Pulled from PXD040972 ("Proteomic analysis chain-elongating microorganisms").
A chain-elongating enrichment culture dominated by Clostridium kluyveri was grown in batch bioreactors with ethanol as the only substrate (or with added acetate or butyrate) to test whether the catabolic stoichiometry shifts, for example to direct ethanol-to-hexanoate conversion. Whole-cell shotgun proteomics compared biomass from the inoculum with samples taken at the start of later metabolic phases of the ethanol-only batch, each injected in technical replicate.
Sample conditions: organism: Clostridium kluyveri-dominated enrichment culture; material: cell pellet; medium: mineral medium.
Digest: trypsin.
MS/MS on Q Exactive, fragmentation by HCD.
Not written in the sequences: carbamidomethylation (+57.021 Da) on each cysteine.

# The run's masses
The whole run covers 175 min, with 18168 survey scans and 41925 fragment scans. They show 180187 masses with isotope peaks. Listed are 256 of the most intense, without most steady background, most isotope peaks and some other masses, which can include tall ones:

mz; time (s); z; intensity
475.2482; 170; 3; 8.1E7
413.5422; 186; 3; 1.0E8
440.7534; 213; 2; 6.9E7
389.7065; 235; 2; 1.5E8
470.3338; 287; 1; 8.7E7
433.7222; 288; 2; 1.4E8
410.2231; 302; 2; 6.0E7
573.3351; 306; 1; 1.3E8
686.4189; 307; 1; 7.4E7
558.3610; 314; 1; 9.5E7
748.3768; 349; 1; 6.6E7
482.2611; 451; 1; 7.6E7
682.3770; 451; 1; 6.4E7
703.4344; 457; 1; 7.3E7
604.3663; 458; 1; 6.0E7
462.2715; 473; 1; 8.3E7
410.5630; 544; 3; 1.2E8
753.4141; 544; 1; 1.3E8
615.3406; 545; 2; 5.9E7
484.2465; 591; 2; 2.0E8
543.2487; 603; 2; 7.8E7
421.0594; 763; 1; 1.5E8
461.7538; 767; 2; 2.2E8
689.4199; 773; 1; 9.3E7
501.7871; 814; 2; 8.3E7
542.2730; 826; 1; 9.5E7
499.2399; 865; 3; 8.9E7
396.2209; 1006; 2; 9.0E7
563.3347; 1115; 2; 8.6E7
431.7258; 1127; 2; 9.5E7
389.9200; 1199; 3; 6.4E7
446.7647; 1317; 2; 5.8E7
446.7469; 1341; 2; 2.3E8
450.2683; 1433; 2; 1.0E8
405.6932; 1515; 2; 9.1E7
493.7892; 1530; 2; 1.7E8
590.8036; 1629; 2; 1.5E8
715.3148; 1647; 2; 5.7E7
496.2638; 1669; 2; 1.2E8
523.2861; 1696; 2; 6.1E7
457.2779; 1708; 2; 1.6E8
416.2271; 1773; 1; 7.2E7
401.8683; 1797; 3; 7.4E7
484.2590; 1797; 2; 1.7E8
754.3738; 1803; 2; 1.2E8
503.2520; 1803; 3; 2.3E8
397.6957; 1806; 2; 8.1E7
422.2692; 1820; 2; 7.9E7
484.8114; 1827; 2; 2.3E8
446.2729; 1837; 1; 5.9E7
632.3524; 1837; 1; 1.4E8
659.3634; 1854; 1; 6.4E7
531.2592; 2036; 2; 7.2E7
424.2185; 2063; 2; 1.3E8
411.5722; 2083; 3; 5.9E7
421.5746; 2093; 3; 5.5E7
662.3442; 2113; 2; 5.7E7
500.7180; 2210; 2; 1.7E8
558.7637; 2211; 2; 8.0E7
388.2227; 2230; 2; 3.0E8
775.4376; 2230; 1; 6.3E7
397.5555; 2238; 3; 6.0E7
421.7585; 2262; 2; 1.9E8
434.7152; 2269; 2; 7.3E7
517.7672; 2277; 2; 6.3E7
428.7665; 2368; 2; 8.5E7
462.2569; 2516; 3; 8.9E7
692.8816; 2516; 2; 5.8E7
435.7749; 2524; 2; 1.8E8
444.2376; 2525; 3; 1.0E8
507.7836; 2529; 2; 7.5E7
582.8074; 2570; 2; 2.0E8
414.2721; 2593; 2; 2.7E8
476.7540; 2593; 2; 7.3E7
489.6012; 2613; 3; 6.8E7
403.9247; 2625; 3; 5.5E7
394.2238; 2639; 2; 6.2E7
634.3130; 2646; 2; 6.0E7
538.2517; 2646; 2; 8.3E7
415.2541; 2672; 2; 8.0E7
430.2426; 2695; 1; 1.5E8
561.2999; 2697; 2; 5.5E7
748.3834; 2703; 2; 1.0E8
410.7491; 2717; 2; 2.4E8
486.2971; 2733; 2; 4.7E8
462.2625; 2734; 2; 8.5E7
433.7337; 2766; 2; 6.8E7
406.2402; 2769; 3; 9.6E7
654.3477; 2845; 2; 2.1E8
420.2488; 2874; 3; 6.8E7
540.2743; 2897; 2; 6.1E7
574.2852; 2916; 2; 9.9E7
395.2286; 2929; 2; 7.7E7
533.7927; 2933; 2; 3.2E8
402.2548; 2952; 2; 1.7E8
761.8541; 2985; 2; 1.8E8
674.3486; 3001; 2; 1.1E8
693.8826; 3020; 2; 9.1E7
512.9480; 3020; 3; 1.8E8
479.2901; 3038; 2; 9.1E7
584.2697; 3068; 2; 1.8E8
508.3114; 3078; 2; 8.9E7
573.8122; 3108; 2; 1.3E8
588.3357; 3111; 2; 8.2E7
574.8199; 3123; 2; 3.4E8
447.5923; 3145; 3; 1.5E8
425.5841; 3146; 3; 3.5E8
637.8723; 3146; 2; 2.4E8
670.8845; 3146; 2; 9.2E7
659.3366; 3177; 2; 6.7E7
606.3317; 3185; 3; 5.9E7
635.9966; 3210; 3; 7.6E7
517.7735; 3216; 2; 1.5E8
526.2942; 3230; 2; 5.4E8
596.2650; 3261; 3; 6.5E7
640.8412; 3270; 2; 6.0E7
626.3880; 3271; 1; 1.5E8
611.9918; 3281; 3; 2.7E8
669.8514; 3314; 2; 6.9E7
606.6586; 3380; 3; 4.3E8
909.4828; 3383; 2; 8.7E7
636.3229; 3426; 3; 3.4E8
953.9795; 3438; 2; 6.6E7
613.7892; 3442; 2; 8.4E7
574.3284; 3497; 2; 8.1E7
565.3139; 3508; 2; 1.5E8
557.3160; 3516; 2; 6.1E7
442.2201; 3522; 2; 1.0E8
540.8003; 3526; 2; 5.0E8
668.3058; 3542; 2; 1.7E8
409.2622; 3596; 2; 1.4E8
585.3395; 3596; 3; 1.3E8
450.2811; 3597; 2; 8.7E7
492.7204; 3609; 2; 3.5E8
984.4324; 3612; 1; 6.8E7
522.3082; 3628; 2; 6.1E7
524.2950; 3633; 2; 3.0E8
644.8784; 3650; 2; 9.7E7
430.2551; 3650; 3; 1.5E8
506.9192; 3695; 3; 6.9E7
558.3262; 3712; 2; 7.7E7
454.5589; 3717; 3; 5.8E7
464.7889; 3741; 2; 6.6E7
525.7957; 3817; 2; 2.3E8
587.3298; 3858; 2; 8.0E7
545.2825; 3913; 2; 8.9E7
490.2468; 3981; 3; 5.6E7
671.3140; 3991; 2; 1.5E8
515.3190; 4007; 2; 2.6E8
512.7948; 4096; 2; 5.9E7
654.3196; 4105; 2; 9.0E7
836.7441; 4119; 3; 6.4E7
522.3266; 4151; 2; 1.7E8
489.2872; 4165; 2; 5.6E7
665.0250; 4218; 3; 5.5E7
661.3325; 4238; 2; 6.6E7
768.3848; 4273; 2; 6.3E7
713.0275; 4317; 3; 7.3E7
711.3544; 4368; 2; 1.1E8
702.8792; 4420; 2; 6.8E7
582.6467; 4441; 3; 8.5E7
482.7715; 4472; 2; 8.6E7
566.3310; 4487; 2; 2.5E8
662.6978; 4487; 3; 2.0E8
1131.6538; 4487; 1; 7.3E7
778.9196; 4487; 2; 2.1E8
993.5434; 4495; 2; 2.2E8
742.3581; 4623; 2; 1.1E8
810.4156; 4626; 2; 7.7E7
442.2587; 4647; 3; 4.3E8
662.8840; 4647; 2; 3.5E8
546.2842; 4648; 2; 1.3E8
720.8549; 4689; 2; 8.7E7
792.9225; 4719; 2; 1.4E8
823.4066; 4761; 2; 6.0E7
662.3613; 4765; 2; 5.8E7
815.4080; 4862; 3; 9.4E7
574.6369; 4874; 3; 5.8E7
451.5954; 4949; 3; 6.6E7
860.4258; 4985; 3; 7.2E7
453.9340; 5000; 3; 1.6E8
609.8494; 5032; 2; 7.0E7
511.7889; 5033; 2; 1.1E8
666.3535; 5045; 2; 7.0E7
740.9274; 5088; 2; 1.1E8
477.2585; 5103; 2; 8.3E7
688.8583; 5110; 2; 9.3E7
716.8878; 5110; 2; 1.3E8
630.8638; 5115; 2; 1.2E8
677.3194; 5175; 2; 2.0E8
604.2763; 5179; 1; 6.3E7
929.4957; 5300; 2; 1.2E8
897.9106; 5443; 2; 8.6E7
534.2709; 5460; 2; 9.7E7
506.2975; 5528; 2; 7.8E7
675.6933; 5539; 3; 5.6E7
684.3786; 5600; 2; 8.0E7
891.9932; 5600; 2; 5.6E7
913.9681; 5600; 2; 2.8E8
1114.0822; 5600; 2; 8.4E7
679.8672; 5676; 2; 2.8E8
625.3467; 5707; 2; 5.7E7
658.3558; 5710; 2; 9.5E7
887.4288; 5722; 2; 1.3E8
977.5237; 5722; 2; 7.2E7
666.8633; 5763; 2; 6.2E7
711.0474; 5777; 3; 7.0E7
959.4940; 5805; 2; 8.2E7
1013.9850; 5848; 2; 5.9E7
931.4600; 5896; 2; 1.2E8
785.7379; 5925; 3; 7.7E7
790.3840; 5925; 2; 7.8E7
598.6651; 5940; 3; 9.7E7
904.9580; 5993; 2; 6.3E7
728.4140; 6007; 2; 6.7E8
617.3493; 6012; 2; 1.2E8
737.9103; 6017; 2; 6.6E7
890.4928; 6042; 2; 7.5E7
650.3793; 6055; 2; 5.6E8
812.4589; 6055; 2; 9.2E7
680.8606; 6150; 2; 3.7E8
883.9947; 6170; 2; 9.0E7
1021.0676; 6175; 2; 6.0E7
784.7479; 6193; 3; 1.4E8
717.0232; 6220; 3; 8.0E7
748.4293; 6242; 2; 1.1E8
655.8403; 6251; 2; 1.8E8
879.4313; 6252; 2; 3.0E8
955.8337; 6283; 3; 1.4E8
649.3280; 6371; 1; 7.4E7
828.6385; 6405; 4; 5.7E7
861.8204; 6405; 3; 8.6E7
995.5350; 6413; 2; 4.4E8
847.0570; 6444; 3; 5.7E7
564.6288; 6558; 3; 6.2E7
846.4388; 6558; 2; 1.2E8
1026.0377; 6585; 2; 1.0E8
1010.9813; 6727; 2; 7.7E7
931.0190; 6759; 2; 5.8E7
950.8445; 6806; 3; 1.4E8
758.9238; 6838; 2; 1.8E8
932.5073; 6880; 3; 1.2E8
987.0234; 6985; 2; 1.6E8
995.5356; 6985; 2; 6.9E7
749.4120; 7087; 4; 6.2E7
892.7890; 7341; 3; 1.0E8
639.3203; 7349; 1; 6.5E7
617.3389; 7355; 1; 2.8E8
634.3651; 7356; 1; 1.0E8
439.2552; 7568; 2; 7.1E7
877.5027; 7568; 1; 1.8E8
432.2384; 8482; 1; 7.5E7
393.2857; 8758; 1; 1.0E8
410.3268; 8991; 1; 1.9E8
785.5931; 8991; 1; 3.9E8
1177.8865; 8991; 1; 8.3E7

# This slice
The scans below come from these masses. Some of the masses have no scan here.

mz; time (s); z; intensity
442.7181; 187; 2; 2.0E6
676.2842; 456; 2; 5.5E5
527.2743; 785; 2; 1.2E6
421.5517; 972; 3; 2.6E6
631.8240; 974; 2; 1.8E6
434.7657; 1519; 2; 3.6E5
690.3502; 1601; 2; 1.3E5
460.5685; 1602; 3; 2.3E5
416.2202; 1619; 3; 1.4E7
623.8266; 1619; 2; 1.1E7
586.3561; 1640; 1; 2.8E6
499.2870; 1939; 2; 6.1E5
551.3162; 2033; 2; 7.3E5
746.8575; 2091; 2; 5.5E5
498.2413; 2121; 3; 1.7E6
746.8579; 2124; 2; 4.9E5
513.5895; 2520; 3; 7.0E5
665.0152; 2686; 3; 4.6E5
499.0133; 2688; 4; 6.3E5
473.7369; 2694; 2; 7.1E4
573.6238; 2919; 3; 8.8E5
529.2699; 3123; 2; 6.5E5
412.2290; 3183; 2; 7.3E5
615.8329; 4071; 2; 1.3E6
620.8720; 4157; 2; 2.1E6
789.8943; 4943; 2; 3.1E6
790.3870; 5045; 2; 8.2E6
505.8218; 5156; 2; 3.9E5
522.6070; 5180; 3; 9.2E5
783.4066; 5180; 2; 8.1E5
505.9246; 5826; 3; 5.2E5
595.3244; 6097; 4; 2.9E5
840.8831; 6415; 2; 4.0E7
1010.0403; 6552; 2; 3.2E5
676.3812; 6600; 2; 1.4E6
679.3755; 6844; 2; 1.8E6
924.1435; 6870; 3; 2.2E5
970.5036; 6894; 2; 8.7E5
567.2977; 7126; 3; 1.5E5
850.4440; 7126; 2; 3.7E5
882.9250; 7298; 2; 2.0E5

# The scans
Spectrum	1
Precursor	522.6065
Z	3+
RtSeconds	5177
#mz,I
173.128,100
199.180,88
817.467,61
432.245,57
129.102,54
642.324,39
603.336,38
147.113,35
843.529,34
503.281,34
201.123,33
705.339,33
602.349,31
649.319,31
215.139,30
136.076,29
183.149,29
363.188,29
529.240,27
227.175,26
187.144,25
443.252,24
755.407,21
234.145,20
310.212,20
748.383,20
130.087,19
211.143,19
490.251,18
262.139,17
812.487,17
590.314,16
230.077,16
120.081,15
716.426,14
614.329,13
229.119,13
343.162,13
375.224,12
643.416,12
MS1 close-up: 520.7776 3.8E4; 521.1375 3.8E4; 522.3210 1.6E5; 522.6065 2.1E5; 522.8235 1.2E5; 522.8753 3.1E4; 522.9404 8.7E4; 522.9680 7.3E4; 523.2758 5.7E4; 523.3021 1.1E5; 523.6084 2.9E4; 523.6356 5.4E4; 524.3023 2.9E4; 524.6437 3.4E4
Interpreted peaks:
m/z 129.10: y1-18
m/z 130.09: y1-17
m/z 136.08: Y immonium
m/z 147.11: y1
m/z 363.19: y3
m/z 590.31: y5
m/z 649.32: b5
m/z 705.34: y6
m/z 748.38: b6
Candidate sequences:
- KYLEDVLDNISEK, almost certain, 99%
Probably co-isolated: YEVHLIPLVAPTSK/3 at m/z 522.97, with y2 234.15, y4 432.25, y5 503.28, b4 529.24, y6 602.35, b5 642.32, b6 755.41, y8 812.49

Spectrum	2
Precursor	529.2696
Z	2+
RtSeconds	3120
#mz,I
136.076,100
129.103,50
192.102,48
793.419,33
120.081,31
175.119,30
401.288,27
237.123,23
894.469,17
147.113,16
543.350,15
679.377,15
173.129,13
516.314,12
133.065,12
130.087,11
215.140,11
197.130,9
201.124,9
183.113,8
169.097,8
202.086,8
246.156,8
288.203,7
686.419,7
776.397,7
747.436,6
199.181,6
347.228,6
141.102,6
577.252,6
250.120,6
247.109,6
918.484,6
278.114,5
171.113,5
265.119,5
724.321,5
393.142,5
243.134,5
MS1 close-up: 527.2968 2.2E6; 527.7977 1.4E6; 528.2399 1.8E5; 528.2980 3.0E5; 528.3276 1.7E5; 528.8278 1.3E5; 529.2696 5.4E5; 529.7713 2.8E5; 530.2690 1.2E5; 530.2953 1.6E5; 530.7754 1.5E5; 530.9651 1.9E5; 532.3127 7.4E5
Interpreted peaks:
m/z 136.08: Y immonium
m/z 175.12: y1
m/z 237.12: a2
m/z 247.11: b2-18
m/z 250.12: internal NY-28
m/z 265.12: b2
m/z 278.11: internal NY
m/z 288.20: y2
m/z 393.14: internal NYD
m/z 401.29: y3
m/z 516.31: y4
m/z 679.38: y5
m/z 776.40: y6-17
m/z 793.42: y6
m/z 894.47: y7
Candidate sequences:
- YTNYDIIR, almost certain, 99%

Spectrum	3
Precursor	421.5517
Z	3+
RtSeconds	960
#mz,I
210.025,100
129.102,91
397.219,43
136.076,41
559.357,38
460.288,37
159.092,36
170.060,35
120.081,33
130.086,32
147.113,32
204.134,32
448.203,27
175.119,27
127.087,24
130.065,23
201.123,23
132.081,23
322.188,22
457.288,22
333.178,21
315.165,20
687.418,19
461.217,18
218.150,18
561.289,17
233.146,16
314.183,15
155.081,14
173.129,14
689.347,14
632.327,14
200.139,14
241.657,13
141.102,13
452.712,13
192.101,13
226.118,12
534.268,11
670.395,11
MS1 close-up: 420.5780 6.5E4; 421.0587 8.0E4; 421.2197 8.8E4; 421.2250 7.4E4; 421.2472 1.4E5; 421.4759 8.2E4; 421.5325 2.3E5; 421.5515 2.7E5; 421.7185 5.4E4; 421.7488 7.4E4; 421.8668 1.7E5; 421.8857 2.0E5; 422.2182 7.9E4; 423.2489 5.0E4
Interpreted peaks:
m/z 129.10: y1-18
m/z 130.09: y1-17
m/z 147.11: y1
m/z 204.13: y2
m/z 314.18: b3
m/z 315.17: y3-18
m/z 333.18: y3
m/z 397.22: b4-64
m/z 448.20: y4
m/z 461.22: b4
m/z 561.29: y5
m/z 632.33: y6
m/z 689.35: y7
Candidate sequences:
- KGQM[Oxidation]IGAIDEGK, almost certain, 99%

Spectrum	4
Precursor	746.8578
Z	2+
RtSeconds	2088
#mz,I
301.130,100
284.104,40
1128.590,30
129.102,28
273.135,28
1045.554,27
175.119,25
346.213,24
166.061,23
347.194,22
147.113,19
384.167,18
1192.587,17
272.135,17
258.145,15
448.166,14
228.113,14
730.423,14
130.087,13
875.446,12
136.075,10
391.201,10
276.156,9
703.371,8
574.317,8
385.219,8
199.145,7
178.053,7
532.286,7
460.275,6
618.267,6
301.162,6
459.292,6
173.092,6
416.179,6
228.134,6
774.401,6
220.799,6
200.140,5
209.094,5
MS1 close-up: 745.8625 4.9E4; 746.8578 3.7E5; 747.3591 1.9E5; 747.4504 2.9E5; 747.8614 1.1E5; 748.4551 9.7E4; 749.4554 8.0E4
Interpreted peaks:
m/z 129.10: y1-18
m/z 130.09: y1-17
m/z 136.08: Y immonium
m/z 147.11: y1
m/z 173.09: internal TA
m/z 200.14: internal NI-28
m/z 228.13: internal NI
m/z 258.15: y2-18
m/z 273.14: a2
m/z 276.16: y2
m/z 301.13: b2
m/z 347.19: y3
m/z 384.17: b3-64
m/z 416.18: internal TAEN
m/z 448.17: b3
m/z 460.28: y4
m/z 574.32: y5
m/z 618.27: b5
m/z 703.37: y6
m/z 774.40: y7
m/z 875.45: y8
m/z 1045.55: y10
m/z 1128.59: y11-64
m/z 1192.59: y11
Candidate sequences:
- YHM[Oxidation]GITAENIAEK, highly likely, 90%
- YHM[Oxidation]GITAENLAEK, less likely, 10%
These differ only by I and L, which have the same mass.

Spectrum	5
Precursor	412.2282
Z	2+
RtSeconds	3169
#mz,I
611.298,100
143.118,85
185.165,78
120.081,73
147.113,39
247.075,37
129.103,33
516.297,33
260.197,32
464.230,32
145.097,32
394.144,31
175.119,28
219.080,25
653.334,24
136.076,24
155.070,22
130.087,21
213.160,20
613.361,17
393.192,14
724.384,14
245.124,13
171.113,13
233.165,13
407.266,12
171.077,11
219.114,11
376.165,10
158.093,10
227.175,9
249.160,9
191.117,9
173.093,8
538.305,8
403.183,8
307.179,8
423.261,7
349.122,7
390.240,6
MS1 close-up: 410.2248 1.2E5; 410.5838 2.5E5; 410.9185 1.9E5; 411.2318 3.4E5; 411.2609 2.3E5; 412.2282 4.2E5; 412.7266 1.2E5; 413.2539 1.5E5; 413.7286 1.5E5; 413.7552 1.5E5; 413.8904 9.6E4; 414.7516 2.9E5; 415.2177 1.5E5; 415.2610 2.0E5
Interpreted peaks:
m/z 120.08: F immonium
m/z 158.09: y1-17
m/z 175.12: y1
m/z 185.17: a2
m/z 213.16: b2
m/z 245.12: y2-17
m/z 376.17: y3-17
m/z 393.19: y3
m/z 464.23: y4
m/z 611.30: y5
m/z 724.38: y6
Candidate sequences:
- VLFAMSR, almost certain, 99%

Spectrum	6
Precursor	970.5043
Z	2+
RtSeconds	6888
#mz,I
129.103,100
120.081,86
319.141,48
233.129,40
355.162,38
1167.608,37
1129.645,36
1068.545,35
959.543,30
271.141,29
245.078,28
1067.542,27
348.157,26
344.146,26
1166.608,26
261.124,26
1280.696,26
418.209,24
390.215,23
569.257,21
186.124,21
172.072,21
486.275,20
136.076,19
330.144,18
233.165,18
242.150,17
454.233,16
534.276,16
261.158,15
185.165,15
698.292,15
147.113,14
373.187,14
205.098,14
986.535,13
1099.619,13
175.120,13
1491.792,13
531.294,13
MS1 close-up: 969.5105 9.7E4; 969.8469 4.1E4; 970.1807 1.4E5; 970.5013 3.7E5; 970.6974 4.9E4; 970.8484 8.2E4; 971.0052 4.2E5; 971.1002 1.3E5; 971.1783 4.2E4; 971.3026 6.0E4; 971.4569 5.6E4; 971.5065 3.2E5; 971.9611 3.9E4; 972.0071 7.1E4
Interpreted peaks:
m/z 120.08: F immonium
m/z 129.10: y1-18
m/z 136.08: Y immonium
m/z 147.11: y1
m/z 959.54: y9
m/z 1129.65: y11
m/z 1491.79: y14
Candidate sequences:
- TSPYSFQGLGTEGLELLK, about even, 60%

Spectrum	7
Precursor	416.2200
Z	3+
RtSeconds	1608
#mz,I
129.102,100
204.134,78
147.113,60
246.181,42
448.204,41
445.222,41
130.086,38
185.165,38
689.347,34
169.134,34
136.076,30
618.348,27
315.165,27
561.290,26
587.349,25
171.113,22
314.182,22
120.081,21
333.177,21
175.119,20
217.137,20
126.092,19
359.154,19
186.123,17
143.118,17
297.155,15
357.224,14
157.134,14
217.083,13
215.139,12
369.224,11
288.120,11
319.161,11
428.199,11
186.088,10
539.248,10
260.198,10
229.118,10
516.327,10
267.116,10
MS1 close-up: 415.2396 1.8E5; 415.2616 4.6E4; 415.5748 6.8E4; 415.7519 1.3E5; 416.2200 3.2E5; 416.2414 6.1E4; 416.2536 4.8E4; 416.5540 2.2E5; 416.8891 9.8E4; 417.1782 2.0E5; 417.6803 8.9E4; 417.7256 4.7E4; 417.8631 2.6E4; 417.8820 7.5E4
Against scan 3, the neutral mass is about 16.00 Da lighter. Recurring here: scan 3's b3, y1, y2, y3, y4, y5 and y7. Shifted by that mass: scan 3's b4 to 445.22.
Interpreted peaks:
m/z 129.10: y1-18
m/z 130.09: y1-17
m/z 143.12: internal IG-28
m/z 147.11: y1
m/z 171.11: internal IG
m/z 186.09: internal GQ
m/z 186.12: b2
m/z 204.13: y2
m/z 229.12: internal ID
m/z 297.16: b3-17
m/z 314.18: b3
m/z 315.17: y3-18
m/z 333.18: y3
m/z 428.20: b4-17
m/z 445.22: b4
m/z 448.20: y4
m/z 561.29: y5
m/z 689.35: y7
Candidate sequences:
- KGQMIGAIDEGK, almost certain, 99%

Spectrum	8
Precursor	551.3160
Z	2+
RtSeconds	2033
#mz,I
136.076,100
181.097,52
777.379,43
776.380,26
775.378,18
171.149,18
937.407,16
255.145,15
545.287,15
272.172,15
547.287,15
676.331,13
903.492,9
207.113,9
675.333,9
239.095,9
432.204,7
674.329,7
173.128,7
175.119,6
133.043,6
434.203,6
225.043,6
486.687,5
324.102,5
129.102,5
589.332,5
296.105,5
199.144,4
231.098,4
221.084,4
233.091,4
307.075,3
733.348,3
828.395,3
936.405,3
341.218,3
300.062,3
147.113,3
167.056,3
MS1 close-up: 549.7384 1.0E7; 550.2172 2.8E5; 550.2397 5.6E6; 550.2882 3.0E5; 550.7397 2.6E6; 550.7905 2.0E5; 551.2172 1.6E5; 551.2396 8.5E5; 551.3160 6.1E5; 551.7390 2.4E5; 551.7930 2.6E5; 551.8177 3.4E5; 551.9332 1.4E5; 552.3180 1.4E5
Interpreted peaks:
m/z 129.10: y1-18
m/z 147.11: y1
m/z 171.15: a2
m/z 199.14: b2
m/z 589.33: y5
m/z 903.49: y8
Candidate sequences:
- VVSNLTNNIK, highly likely, 90%
Probably co-isolated: YCTELCPR/2 at m/z 549.74, with y1 175.12, y2 272.17, b2 324.10, y3 432.20, y4 545.29, y5 674.33, y6 775.38

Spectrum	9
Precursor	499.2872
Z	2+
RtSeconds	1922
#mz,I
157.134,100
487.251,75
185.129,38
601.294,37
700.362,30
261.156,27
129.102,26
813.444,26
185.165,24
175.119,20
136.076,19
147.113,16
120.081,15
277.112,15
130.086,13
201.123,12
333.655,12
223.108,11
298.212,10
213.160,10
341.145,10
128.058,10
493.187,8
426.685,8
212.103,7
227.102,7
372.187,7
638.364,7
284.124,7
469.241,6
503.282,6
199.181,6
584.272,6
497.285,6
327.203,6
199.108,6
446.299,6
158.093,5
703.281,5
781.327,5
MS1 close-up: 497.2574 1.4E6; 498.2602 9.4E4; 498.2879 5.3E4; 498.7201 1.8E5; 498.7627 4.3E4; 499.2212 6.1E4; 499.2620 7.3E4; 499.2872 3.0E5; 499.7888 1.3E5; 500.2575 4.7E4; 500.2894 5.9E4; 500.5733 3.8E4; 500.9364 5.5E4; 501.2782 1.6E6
Interpreted peaks:
m/z 129.10: y1-18
m/z 130.09: y1-17
m/z 147.11: y1
m/z 157.13: a2
m/z 185.13: b2
m/z 185.17: internal IV-28
m/z 199.11: internal PE-28
m/z 212.10: internal NP
m/z 213.16: internal IV
m/z 227.10: internal PE
m/z 261.16: y3
m/z 284.12: internal PEG
m/z 298.21: b3
m/z 327.20: internal IVN
m/z 341.15: internal NPE
m/z 372.19: y4-18
m/z 469.24: y5-18
m/z 487.25: y5
m/z 584.27: y6-17
m/z 601.29: y6
m/z 700.36: y7
m/z 813.44: y8
Candidate sequences:
- AIIVNPEGGK, almost certain, 99%

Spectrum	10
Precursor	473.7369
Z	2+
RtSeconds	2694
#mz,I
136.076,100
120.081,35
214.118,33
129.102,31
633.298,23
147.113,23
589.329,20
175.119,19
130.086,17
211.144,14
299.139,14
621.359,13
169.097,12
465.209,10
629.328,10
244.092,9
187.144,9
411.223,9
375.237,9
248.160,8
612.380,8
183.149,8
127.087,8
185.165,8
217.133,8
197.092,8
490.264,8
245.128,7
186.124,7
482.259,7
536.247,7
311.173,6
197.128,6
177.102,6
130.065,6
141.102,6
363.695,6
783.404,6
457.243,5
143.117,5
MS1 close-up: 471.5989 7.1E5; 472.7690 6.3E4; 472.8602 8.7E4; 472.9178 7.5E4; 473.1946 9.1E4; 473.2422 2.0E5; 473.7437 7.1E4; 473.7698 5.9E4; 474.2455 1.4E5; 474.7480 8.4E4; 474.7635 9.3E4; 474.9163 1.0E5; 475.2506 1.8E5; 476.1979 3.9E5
Interpreted peaks:
m/z 120.08: F immonium
m/z 129.10: y1-18
m/z 130.09: y1-17
m/z 136.08: Y immonium
m/z 147.11: y1
m/z 248.16: y2
m/z 363.70: y6^2+
m/z 465.21: b4
m/z 482.26: y4
m/z 629.33: y5
m/z 783.40: y7
Candidate sequences:
- YGPFYATK, almost certain, 98%

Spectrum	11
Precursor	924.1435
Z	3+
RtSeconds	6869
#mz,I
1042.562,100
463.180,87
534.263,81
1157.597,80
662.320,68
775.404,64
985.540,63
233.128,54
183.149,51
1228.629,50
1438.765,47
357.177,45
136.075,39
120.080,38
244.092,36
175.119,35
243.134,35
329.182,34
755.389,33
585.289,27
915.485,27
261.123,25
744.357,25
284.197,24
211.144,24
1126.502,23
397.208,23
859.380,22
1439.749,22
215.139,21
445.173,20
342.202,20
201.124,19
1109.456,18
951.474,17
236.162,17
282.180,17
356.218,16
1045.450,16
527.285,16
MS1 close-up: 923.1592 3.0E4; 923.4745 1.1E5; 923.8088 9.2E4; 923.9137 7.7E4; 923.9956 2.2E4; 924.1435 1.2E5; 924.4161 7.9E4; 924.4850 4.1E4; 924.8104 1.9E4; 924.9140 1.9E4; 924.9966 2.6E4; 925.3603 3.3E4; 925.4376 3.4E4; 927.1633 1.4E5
Interpreted peaks:
m/z 136.08: Y immonium
m/z 175.12: y1
m/z 183.15: internal IP-28
m/z 211.14: internal IP
m/z 215.14: internal EI-28
m/z 233.13: internal PY-28
m/z 243.13: internal EI
m/z 244.09: b3
m/z 261.12: internal PY
m/z 282.18: internal PLA
m/z 284.20: internal IGI
m/z 329.18: a4
m/z 342.20: internal IVE
m/z 357.18: b4
m/z 397.21: internal DPLA
m/z 463.18: internal PYSD
m/z 534.26: y5
m/z 585.29: b6
m/z 662.32: y6
m/z 755.39: b8
m/z 775.40: y7
m/z 985.54: y9
m/z 1042.56: y10
m/z 1157.60: y11
m/z 1228.63: y12
m/z 1438.77: y14
Candidate sequences:
- GADIVEIGIPYSDPLADGPIIQGSSQR selected as M+2, almost certain, 99%

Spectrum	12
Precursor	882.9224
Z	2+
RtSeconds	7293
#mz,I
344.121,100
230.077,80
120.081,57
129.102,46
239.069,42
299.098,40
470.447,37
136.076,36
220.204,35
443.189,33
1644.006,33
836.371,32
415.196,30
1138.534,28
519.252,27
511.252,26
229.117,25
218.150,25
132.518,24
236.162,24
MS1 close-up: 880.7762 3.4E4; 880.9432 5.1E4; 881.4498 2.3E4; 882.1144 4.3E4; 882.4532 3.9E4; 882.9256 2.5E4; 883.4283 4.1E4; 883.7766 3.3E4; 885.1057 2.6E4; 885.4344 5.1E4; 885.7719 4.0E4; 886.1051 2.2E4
Interpreted peaks:
m/z 129.10: y1-18
m/z 136.08: Y immonium
m/z 230.08: b2
m/z 344.12: b3
m/z 415.20: a4
m/z 443.19: b4
m/z 519.25: y4
m/z 1138.53: y9
Candidate sequences:
- N[Deamidated]NNVLADLYEVEWGK, about even, 55%
- NN[Deamidated]NVLADLYEVEWGK, less likely, 30%
The fragments leave the site open.

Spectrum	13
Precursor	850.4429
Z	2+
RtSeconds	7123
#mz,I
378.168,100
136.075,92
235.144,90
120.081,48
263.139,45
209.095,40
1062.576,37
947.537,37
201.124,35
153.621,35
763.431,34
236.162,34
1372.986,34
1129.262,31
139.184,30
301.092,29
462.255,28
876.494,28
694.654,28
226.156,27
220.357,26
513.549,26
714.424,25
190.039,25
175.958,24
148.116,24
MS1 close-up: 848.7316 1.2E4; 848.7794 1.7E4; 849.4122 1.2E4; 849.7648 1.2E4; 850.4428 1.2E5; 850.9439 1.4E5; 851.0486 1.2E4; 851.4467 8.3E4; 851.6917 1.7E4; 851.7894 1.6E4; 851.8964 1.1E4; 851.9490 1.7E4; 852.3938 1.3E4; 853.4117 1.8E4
Interpreted peaks:
m/z 120.08: F immonium
m/z 136.08: Y immonium
m/z 201.12: internal TV
m/z 235.14: a2
m/z 263.14: b2
m/z 378.17: b3
m/z 462.26: y4
m/z 763.43: y7
m/z 876.49: y8
m/z 947.54: y9
m/z 1062.58: y10
Candidate sequences:
- VYDLFDAITTVSEVK, almost certain, 99%

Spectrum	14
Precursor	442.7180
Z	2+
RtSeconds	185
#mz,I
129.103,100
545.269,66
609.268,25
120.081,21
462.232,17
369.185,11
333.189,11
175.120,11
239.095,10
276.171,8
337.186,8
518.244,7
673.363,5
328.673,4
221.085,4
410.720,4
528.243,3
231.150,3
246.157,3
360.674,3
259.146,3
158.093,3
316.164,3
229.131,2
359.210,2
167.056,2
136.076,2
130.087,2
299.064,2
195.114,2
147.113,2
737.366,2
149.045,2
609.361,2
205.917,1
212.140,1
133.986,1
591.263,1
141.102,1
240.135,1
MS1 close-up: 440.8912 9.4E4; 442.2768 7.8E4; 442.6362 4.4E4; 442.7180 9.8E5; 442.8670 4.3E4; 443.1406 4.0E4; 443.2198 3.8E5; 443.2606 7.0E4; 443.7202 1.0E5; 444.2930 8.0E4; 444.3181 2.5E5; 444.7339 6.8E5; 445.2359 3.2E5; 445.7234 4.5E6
Interpreted peaks:
m/z 120.08: F immonium
m/z 158.09: y1-17
m/z 175.12: y1
m/z 229.13: y2-17
m/z 246.16: y2
m/z 259.15: b2-17
m/z 276.17: b2
m/z 316.16: y3-17
m/z 333.19: y3
m/z 337.19: y6-64^2+
m/z 359.21: b3-64
m/z 360.67: y6-17^2+
m/z 369.19: y6^2+
m/z 410.72: precursor-64^2+
m/z 462.23: y4
m/z 545.27: y5-64
m/z 591.26: y5-18
m/z 609.27: y5
m/z 673.36: y6-64
m/z 737.37: y6
Candidate sequences:
- FKM[Oxidation]ESAR, almost certain, 99%

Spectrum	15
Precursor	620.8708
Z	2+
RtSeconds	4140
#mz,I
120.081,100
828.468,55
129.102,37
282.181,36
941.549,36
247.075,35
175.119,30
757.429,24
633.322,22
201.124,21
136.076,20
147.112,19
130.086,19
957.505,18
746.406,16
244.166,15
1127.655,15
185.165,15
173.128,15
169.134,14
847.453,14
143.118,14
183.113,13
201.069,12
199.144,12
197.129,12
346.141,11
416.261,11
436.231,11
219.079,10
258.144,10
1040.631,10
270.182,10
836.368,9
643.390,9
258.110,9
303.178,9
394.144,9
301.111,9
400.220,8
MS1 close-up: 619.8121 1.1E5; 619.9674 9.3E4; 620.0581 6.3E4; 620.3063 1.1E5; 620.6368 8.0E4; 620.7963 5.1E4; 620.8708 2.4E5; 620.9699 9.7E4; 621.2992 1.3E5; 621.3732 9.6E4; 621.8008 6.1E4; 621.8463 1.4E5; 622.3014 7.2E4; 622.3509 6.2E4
Interpreted peaks:
m/z 173.13: a2
m/z 175.12: y1
m/z 183.11: b2-18
m/z 201.12: b2
m/z 282.18: b3-18
m/z 303.18: y2
m/z 416.26: y3
m/z 643.39: y5
m/z 757.43: y6
m/z 828.47: y7
m/z 941.55: y8
m/z 1040.63: y9
m/z 1127.66: y10
Candidate sequences:
- ISVIANNIIQR, almost certain, 99%

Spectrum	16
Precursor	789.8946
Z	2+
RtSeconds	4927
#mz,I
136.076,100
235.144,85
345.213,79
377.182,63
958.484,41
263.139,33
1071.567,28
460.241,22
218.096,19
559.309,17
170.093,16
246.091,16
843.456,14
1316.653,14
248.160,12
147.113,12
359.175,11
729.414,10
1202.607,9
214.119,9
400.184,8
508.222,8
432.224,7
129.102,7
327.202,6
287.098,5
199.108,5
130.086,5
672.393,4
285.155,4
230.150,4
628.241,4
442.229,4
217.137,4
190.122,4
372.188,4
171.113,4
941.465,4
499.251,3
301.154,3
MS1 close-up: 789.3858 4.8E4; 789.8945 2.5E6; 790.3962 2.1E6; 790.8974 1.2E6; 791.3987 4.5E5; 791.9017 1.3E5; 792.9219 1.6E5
Interpreted peaks:
m/z 129.10: y1-18
m/z 130.09: y1-17
m/z 136.08: Y immonium
m/z 147.11: y1
m/z 171.11: internal GI
m/z 199.11: internal PT
m/z 214.12: internal VN
m/z 218.10: internal NM-28
m/z 230.15: y2-18
m/z 235.14: a2
m/z 246.09: internal NM
m/z 248.16: y2
m/z 263.14: b2
m/z 285.16: internal NGI
m/z 287.10: internal DNG
m/z 327.20: y3-18
m/z 345.21: y3
m/z 359.18: b3-18
m/z 377.18: b3
m/z 400.18: internal IDNG
m/z 442.23: y4-18
m/z 460.24: y4
m/z 508.22: b4
m/z 559.31: y5
m/z 672.39: y6
m/z 729.41: y7
m/z 843.46: y8
m/z 941.47: y9-17
m/z 958.48: y9
m/z 1071.57: y10
m/z 1202.61: y11
m/z 1316.65: y12
Candidate sequences:
- YVNMIDNGIVDPTK, almost certain, 99%

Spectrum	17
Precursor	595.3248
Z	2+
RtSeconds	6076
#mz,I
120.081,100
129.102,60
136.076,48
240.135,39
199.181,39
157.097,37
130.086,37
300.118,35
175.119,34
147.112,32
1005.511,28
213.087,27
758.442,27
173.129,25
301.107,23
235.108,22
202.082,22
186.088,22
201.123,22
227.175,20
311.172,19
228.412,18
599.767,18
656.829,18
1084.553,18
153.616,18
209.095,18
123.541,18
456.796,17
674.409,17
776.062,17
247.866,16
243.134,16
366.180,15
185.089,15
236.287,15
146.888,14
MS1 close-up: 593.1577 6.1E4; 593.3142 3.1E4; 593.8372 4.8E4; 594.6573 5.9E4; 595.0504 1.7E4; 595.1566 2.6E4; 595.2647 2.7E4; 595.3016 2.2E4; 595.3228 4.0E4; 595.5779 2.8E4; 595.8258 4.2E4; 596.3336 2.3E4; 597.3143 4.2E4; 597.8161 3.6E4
Interpreted peaks: none made
Candidate sequences: unknown

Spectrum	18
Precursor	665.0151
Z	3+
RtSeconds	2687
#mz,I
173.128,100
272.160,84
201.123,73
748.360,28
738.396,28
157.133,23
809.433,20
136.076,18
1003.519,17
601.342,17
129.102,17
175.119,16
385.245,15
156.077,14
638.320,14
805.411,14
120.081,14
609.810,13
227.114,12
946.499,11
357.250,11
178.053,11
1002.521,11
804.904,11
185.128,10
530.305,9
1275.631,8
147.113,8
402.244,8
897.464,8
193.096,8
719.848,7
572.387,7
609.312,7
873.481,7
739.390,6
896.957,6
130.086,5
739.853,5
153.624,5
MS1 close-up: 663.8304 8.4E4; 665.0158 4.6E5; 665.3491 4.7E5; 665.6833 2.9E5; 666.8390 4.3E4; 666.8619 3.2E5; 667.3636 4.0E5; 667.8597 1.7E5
Interpreted peaks:
m/z 136.08: Y immonium
m/z 157.13: internal AI-28
m/z 173.13: a2
m/z 175.12: y1
m/z 185.13: internal AI
m/z 201.12: b2
m/z 272.16: b3
m/z 357.25: a4
m/z 385.25: b4
m/z 402.24: y3
m/z 530.31: y4
m/z 601.34: y5
m/z 609.81: y11^2+
m/z 638.32: y12^2+
m/z 719.85: y13^2+
m/z 738.40: y6
m/z 739.85: y14-17^2+
m/z 748.36: y14^2+
m/z 804.90: y15^2+
m/z 805.41: y15^2+ M+1
m/z 809.43: y7
m/z 896.96: y17^2+
m/z 897.46: y17^2+ M+1
m/z 946.50: y8
m/z 1003.52: y9
m/z 1275.63: y12
Candidate sequences:
- TVAIIGYGSQGHAHAQNLR, almost certain, 99%

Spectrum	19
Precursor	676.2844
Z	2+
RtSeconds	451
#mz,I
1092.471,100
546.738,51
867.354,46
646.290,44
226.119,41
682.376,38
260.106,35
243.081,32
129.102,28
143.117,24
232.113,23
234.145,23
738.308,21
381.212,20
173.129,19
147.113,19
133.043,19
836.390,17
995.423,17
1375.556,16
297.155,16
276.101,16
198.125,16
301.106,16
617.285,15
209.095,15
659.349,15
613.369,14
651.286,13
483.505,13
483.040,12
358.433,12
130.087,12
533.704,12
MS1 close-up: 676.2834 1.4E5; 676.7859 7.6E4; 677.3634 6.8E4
Interpreted peaks:
m/z 129.10: y1-18
m/z 130.09: y1-17
m/z 133.04: C(cam) immonium
m/z 147.11: y1
m/z 198.13: internal PQ-28
m/z 226.12: internal PQ
m/z 232.11: a2
m/z 234.15: y2
m/z 260.11: b2
m/z 546.74: y9^2+
m/z 651.29: y5
m/z 738.31: y6
m/z 867.35: y7
m/z 995.42: y8
m/z 1092.47: y9
Candidate sequences:
- VCPQESQCESK, almost certain, 99%

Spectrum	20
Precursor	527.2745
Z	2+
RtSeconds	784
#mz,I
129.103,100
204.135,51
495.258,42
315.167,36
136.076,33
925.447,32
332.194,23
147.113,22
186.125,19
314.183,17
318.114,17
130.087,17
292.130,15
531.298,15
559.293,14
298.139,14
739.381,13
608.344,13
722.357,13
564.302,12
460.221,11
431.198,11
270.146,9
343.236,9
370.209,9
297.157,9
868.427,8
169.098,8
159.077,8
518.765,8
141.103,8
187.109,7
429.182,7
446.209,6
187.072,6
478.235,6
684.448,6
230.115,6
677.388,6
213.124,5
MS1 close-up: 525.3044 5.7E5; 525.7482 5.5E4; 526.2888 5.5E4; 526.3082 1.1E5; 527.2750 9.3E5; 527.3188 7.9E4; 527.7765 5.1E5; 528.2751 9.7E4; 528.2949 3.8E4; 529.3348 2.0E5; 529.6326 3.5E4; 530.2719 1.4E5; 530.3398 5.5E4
Interpreted peaks:
m/z 129.10: y1-18
m/z 130.09: y1-17
m/z 136.08: Y immonium
m/z 147.11: y1
m/z 159.08: internal GE-28
m/z 169.10: b2-17
m/z 186.13: b2
m/z 187.07: internal GE
m/z 187.11: y2-17
m/z 204.14: y2
m/z 292.13: internal YQ
m/z 297.16: b3-18
m/z 298.14: b3-17
m/z 314.18: y3-18
m/z 315.17: b3
m/z 318.11: internal GEM
m/z 332.19: y3
m/z 429.18: b4-17
m/z 431.20: internal GEMI
m/z 446.21: b4
m/z 478.24: y4-17
m/z 495.26: y4
m/z 518.77: precursor-17^2+
m/z 531.30: a5
m/z 559.29: b5
m/z 608.34: y5
m/z 722.36: b6
m/z 739.38: y6
m/z 868.43: y7
m/z 925.45: y8
Candidate sequences:
- KGEMIYQGK, almost certain, 99%

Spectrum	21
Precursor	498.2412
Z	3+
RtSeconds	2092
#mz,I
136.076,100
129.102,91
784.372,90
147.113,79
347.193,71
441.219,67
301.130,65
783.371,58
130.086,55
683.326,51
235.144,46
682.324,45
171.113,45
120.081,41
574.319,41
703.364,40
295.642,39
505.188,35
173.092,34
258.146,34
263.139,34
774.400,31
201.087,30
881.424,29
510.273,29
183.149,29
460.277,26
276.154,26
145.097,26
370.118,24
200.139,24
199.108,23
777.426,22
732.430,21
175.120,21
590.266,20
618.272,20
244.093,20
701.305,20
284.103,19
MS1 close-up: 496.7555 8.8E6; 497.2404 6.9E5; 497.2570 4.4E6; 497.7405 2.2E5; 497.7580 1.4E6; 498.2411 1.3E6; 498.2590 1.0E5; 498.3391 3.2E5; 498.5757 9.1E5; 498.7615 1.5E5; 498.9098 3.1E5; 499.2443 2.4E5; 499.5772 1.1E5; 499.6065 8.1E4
Same neutral mass as scan 4, at another charge and at about the same time. Recurring here: scan 4's b5, y1, y2, y3, y4, y5, y6 and y7.
Interpreted peaks:
m/z 129.10: y1-18
m/z 130.09: y1-17
m/z 136.08: Y immonium
m/z 145.10: internal TA-28
m/z 147.11: y1
m/z 171.11: internal GI
m/z 173.09: internal TA
m/z 201.09: internal AE
m/z 244.09: b4-18^2+
m/z 258.15: y2-18
m/z 276.15: y2
m/z 301.13: b2
m/z 347.19: y3
m/z 460.28: y4
m/z 505.19: b4
m/z 574.32: y5
m/z 618.27: b5
m/z 701.31: b6-18
m/z 703.36: y6
m/z 774.40: y7
Candidate sequences:
- YHM[Oxidation]GITAENIAEK, highly likely, 90%
- YHM[Oxidation]GITAENLAEK, less likely, 10%
These differ only by I and L, which have the same mass.

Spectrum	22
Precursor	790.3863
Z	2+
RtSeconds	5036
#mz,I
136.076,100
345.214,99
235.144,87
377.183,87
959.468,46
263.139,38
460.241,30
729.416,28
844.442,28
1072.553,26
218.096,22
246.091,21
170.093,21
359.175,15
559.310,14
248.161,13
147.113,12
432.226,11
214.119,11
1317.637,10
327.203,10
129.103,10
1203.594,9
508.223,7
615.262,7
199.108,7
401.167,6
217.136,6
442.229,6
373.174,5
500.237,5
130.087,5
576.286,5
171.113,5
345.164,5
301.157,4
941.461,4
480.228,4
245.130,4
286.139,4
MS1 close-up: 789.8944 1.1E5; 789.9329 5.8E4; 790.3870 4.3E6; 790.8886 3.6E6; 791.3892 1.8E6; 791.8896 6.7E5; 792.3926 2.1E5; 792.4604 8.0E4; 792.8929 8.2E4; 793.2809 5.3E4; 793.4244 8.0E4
Relative to scan 16, the neutral mass is about 0.98 Da heavier. The peaks in common include scan 16's b3, b4, y1, y2, y3, y4, y5 and y7. Moved by the same mass: scan 16's y8 to 844.44, y9 to 959.47, y10 to 1072.55, y11 to 1203.59, y12 to 1317.64.
Interpreted peaks:
m/z 129.10: y1-18
m/z 130.09: y1-17
m/z 136.08: Y immonium
m/z 147.11: y1
m/z 171.11: internal GI
m/z 199.11: internal PT
m/z 214.12: internal VN
m/z 218.10: internal NM-28
m/z 235.14: a2
m/z 245.13: b2-18
m/z 246.09: internal NM
m/z 248.16: y2
m/z 263.14: b2
m/z 286.14: internal N[Deamidated]GI
m/z 327.20: y3-18
m/z 345.21: y3
m/z 359.18: b3-18
m/z 377.18: b3
m/z 401.17: internal IDN[Deamidated]G
m/z 442.23: y4-18
m/z 460.24: y4
m/z 480.23: a4
m/z 508.22: b4
m/z 559.31: y5
m/z 729.42: y7
m/z 844.44: y8
m/z 941.46: y9-18
m/z 959.47: y9
m/z 1072.55: y10
m/z 1203.59: y11
m/z 1317.64: y12
Candidate sequences:
- YVNMIDN[Deamidated]GIVDPTK, almost certain, 99%

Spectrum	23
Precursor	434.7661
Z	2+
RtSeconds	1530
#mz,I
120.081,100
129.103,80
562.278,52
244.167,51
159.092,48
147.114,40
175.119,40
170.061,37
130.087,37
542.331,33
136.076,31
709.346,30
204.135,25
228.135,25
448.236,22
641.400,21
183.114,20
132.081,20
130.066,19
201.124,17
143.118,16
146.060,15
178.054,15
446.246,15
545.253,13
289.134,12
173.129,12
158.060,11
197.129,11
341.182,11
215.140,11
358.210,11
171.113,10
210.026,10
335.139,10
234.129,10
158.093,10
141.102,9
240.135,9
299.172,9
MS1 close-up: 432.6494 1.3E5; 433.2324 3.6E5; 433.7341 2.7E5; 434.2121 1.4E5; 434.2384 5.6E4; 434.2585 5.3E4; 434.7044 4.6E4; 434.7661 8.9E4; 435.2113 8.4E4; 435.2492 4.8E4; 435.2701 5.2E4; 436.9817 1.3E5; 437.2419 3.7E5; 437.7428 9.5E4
Interpreted peaks:
m/z 129.10: y1-18
m/z 130.09: y1-17
m/z 147.11: y1
m/z 228.14: b3
m/z 244.17: y2
m/z 299.17: internal ALN
m/z 341.18: y3-17
m/z 358.21: y3
m/z 542.33: y5
m/z 641.40: y6
Candidate sequences:
- GAVVALNPK, almost certain, 99%

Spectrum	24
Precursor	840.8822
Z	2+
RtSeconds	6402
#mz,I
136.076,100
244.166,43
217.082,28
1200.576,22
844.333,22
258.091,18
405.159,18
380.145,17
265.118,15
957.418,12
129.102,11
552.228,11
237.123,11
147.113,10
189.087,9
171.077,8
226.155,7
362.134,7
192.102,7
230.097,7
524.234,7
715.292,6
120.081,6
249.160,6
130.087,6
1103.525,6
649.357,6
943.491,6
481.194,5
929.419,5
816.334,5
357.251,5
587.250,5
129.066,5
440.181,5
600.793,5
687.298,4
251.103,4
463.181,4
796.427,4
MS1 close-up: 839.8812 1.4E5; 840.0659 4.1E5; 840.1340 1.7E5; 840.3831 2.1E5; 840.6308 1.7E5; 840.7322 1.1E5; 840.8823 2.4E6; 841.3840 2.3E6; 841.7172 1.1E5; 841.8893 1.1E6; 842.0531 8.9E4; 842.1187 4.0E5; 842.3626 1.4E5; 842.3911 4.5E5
Interpreted peaks:
m/z 120.08: F immonium
m/z 129.10: y1-18
m/z 130.09: y1-17
m/z 136.08: Y immonium
m/z 147.11: y1
m/z 189.09: a2
m/z 217.08: b2
m/z 226.16: y2-18
m/z 230.10: internal PC-28
m/z 237.12: internal YT-28
m/z 244.17: y2
m/z 258.09: internal PC
m/z 265.12: internal YT
m/z 357.25: y3
m/z 362.13: b3-18
m/z 380.15: b3
m/z 405.16: internal PCF
m/z 440.18: internal FYE
m/z 463.18: b4-18
m/z 481.19: b4
m/z 552.23: internal PCFF
m/z 587.25: internal FFYE
m/z 600.79: y9^2+
m/z 649.36: y5
m/z 715.29: internal PCFFY
m/z 796.43: y6
m/z 844.33: internal PCFFYE
m/z 943.49: y7
m/z 1103.53: y8
m/z 1200.58: y9
Candidate sequences:
- TDYTPCFFYEIPK, almost certain, 99%

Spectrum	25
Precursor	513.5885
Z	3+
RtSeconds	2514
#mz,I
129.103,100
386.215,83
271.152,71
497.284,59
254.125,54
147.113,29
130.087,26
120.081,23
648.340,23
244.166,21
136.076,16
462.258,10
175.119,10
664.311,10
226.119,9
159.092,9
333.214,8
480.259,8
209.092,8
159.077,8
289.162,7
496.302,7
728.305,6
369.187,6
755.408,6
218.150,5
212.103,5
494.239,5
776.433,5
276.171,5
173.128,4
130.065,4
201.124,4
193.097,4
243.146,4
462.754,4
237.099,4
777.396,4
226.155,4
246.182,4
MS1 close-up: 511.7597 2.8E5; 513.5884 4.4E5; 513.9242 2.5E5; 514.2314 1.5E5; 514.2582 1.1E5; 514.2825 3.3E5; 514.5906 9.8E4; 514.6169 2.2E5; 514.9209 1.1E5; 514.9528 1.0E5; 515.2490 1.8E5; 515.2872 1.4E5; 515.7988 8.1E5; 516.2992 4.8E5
Interpreted peaks:
m/z 120.08: F immonium
m/z 129.10: y1-18
m/z 130.09: y1-17
m/z 147.11: y1
m/z 159.09: W immonium
m/z 226.12: b2-17
m/z 243.15: b2
m/z 246.18: y2
m/z 333.21: y3
m/z 462.26: y4
m/z 648.34: y5
m/z 776.43: y6
Candidate sequences:
- NKEEDFKWESVK, almost certain, 99%

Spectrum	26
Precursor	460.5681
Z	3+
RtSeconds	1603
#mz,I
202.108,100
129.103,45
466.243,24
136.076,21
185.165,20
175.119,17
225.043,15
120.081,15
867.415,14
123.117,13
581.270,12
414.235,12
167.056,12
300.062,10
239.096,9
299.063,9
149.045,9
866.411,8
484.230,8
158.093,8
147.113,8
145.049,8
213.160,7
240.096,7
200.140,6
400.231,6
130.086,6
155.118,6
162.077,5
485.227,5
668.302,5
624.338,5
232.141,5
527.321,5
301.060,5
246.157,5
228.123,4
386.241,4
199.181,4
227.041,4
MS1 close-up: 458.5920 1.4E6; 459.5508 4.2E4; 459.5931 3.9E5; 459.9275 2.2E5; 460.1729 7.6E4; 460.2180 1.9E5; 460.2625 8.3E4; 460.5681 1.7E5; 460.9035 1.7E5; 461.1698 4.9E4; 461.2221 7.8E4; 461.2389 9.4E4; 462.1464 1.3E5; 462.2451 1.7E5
Interpreted peaks:
m/z 136.08: Y immonium
m/z 158.09: y1-17
m/z 175.12: y1
m/z 246.16: y2
m/z 386.24: a4
m/z 414.24: b4
m/z 466.24: y4
m/z 527.32: b5
m/z 581.27: y5
m/z 624.34: b6-17
m/z 668.30: y6
Candidate sequences:
- KGEVINASDGYAR, almost certain, 99%

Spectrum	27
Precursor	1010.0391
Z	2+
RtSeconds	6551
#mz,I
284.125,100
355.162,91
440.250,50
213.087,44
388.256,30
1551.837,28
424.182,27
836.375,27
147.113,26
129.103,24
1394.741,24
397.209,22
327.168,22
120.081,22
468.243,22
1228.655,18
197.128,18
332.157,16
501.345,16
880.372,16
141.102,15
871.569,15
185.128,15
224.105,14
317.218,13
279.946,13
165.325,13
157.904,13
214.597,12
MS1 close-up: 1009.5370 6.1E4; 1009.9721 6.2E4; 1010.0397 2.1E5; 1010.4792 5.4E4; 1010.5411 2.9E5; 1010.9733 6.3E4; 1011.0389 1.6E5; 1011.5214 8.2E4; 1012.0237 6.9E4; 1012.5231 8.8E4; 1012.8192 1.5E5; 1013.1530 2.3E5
Interpreted peaks:
m/z 129.10: y1-18
m/z 141.10: a2
m/z 147.11: y1
m/z 185.13: internal AI
m/z 213.09: internal PD
m/z 284.13: b3
m/z 317.22: y3
m/z 327.17: a4
m/z 355.16: b4
m/z 388.26: y4
m/z 397.21: internal PDAI
m/z 440.25: a5
m/z 468.24: b5
m/z 501.35: y5
m/z 871.57: y9
m/z 1551.84: y16
Candidate sequences:
- APDAISASSYNAGSLLIAAVK, highly likely, 90%

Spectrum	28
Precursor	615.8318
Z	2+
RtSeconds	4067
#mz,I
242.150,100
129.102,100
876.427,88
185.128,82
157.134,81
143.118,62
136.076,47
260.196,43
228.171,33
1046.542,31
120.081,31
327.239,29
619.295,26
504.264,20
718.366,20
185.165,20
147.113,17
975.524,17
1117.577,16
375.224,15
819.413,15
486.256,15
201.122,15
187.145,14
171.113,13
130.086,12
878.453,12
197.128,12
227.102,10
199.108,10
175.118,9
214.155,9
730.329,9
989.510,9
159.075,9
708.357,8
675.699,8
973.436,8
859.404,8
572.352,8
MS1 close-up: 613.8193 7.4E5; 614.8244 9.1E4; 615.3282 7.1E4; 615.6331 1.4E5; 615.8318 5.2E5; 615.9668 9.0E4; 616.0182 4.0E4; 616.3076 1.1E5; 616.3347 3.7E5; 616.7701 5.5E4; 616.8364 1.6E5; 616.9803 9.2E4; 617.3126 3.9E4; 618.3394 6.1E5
Interpreted peaks:
m/z 129.10: y1-18
m/z 130.09: y1-17
m/z 143.12: internal GI-28
m/z 147.11: y1
m/z 157.13: a2
m/z 159.08: internal GT
m/z 171.11: internal GI
m/z 185.13: b2
m/z 201.12: internal TV
m/z 214.16: a3
m/z 242.15: b3
m/z 260.20: y2
m/z 375.22: y3
m/z 486.26: y4-18
m/z 504.26: y4
m/z 619.30: y5
m/z 718.37: y6
m/z 819.41: y7
m/z 859.40: y8-17
m/z 876.43: y8
m/z 989.51: y9
m/z 1046.54: y10
m/z 1117.58: y11
Candidate sequences:
- IAGIGTVDEDLK, almost certain, 99%

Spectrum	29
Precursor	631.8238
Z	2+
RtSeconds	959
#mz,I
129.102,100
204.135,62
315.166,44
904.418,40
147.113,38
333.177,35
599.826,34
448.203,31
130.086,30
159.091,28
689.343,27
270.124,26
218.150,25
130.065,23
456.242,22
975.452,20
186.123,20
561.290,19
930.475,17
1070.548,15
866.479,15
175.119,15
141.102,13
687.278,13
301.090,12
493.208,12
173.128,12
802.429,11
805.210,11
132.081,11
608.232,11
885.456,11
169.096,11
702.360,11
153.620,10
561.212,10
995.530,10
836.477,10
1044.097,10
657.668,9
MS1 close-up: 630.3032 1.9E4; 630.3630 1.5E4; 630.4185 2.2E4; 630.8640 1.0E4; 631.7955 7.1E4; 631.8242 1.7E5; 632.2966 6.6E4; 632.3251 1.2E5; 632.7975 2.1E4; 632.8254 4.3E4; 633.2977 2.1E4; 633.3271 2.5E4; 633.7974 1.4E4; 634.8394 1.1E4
The same neutral mass as scan 3, in a different charge state and at about the same time. Recurring here: scan 3's y1, y2, y3, y4, y5 and y7.
Interpreted peaks:
m/z 129.10: y1-18
m/z 130.09: y1-17
m/z 147.11: y1
m/z 169.10: b2-17
m/z 186.12: b2
m/z 204.14: y2
m/z 315.17: y3-18
m/z 333.18: y3
m/z 448.20: y4
m/z 561.29: y5
m/z 599.83: precursor-64^2+
m/z 689.34: y7
m/z 702.36: b7
m/z 802.43: y8
m/z 930.48: b9
m/z 1070.55: y11-64
Candidate sequences:
- KGQM[Oxidation]IGAIDEGK, almost certain, 99%

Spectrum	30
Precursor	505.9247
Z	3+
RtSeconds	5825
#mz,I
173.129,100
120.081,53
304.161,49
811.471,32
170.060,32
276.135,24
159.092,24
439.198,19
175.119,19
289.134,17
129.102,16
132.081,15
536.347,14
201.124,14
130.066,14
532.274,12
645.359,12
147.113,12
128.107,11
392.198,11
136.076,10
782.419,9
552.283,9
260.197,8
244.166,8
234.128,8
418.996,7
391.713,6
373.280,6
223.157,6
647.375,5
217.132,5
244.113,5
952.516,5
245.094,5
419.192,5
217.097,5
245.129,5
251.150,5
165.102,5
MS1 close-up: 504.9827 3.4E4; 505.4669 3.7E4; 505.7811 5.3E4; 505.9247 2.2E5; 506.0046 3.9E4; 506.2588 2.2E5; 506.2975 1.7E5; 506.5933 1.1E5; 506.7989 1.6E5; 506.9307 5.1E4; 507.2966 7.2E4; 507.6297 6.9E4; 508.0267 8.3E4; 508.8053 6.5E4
Interpreted peaks:
m/z 120.08: F immonium
m/z 159.09: W immonium
m/z 175.12: y1
m/z 304.16: y2
m/z 391.71: y6^2+
m/z 419.19: y3
m/z 532.27: y4
m/z 645.36: y5
m/z 782.42: y6
m/z 952.52: y8
Candidate sequences:
- WFTEGLHIIDER, almost certain, 99%

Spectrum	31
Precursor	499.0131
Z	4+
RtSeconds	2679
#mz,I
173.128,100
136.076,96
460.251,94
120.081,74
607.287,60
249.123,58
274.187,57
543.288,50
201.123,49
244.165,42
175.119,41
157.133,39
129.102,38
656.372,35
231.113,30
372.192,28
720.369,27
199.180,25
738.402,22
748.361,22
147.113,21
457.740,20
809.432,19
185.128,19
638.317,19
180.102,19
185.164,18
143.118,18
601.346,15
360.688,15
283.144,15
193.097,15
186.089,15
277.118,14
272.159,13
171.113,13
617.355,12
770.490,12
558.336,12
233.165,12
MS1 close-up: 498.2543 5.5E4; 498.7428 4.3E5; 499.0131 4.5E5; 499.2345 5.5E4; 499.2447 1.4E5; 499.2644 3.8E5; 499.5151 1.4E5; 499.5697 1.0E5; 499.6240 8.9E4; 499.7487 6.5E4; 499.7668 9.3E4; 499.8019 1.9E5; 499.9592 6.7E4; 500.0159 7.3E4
The same neutral mass as scan 18, in a different charge state and at about the same time. Recurring here: that scan's b2, b3, y1, y5, y6, y7, y12^2+ and y14^2+.
Interpreted peaks:
m/z 136.08: Y immonium
m/z 173.13: a2
m/z 175.12: y1
m/z 201.12: b2
m/z 244.17: a3
m/z 272.16: b3
m/z 601.35: y5
m/z 638.32: y12^2+
m/z 738.40: y6
m/z 748.36: y14^2+
m/z 809.43: y7
Candidate sequences:
- TVAIIGYGSQGHAHAQNLR, highly likely, 90%

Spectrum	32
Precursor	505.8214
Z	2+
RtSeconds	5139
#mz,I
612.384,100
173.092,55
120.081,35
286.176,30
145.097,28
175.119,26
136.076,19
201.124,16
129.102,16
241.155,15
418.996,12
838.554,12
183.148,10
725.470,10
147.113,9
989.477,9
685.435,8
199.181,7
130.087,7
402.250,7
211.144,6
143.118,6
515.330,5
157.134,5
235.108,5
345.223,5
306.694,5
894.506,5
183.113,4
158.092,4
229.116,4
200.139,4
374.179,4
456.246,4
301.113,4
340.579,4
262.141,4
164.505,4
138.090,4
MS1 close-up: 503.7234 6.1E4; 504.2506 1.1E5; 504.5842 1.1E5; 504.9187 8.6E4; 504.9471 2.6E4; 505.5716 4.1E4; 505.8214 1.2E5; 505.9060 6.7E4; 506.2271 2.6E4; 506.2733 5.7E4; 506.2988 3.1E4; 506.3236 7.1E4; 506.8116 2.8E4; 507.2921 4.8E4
Interpreted peaks:
m/z 145.10: a2
m/z 158.09: y1-17
m/z 173.09: b2
m/z 175.12: y1
m/z 183.15: internal LP-28
m/z 211.14: internal LP
m/z 286.18: b3
m/z 306.69: y5^2+
m/z 402.25: y3
m/z 515.33: y4
m/z 612.38: y5
m/z 725.47: y6
m/z 838.55: y7
Candidate sequences:
- TALLPILNR, almost certain, 99%

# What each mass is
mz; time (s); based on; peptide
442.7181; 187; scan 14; FKM[Oxidation]ESAR
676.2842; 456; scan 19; VCPQESQCESK
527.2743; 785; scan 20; KGEMIYQGK
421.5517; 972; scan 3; KGQM[Oxidation]IGAIDEGK
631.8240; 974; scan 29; KGQM[Oxidation]IGAIDEGK
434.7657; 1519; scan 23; GAVVALNPK
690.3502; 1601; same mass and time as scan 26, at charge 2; KGEVINASDGYAR
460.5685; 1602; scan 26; KGEVINASDGYAR
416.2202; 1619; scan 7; KGQMIGAIDEGK
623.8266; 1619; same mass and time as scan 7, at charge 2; KGQMIGAIDEGK
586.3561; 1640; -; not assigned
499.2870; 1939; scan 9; AIIVNPEGGK
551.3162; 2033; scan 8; VVSNLTNNIK
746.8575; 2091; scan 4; YHM[Oxidation]GITAENIAEK
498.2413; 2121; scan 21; YHM[Oxidation]GITAENIAEK
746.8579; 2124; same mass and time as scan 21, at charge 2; YHM[Oxidation]GITAENIAEK
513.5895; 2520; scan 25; NKEEDFKWESVK
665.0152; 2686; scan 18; TVAIIGYGSQGHAHAQNLR
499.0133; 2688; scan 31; TVAIIGYGSQGHAHAQNLR
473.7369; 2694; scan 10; YGPFYATK
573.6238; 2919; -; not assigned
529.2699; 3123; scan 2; YTNYDIIR
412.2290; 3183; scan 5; VLFAMSR
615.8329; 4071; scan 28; IAGIGTVDEDLK
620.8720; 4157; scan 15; ISVIANNIIQR
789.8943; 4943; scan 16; YVNMIDNGIVDPTK
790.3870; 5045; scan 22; YVNMIDN[Deamidated]GIVDPTK
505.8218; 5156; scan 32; TALLPILNR
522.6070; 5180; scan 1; KYLEDVLDNISEK
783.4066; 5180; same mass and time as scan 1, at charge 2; KYLEDVLDNISEK
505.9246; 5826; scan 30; WFTEGLHIIDER
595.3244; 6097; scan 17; not assigned
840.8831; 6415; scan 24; TDYTPCFFYEIPK
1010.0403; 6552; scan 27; APDAISASSYNAGSLLIAAVK
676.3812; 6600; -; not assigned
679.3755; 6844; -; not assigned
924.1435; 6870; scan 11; GADIVEIGIPYSDPLADGPIIQGSSQR selected as M+2
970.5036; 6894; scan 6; TSPYSFQGLGTEGLELLK (uncertain)
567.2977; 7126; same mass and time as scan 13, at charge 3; VYDLFDAITTVSEVK
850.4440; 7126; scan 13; VYDLFDAITTVSEVK
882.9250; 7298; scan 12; N[Deamidated]NNVLADLYEVEWGK (site uncertain)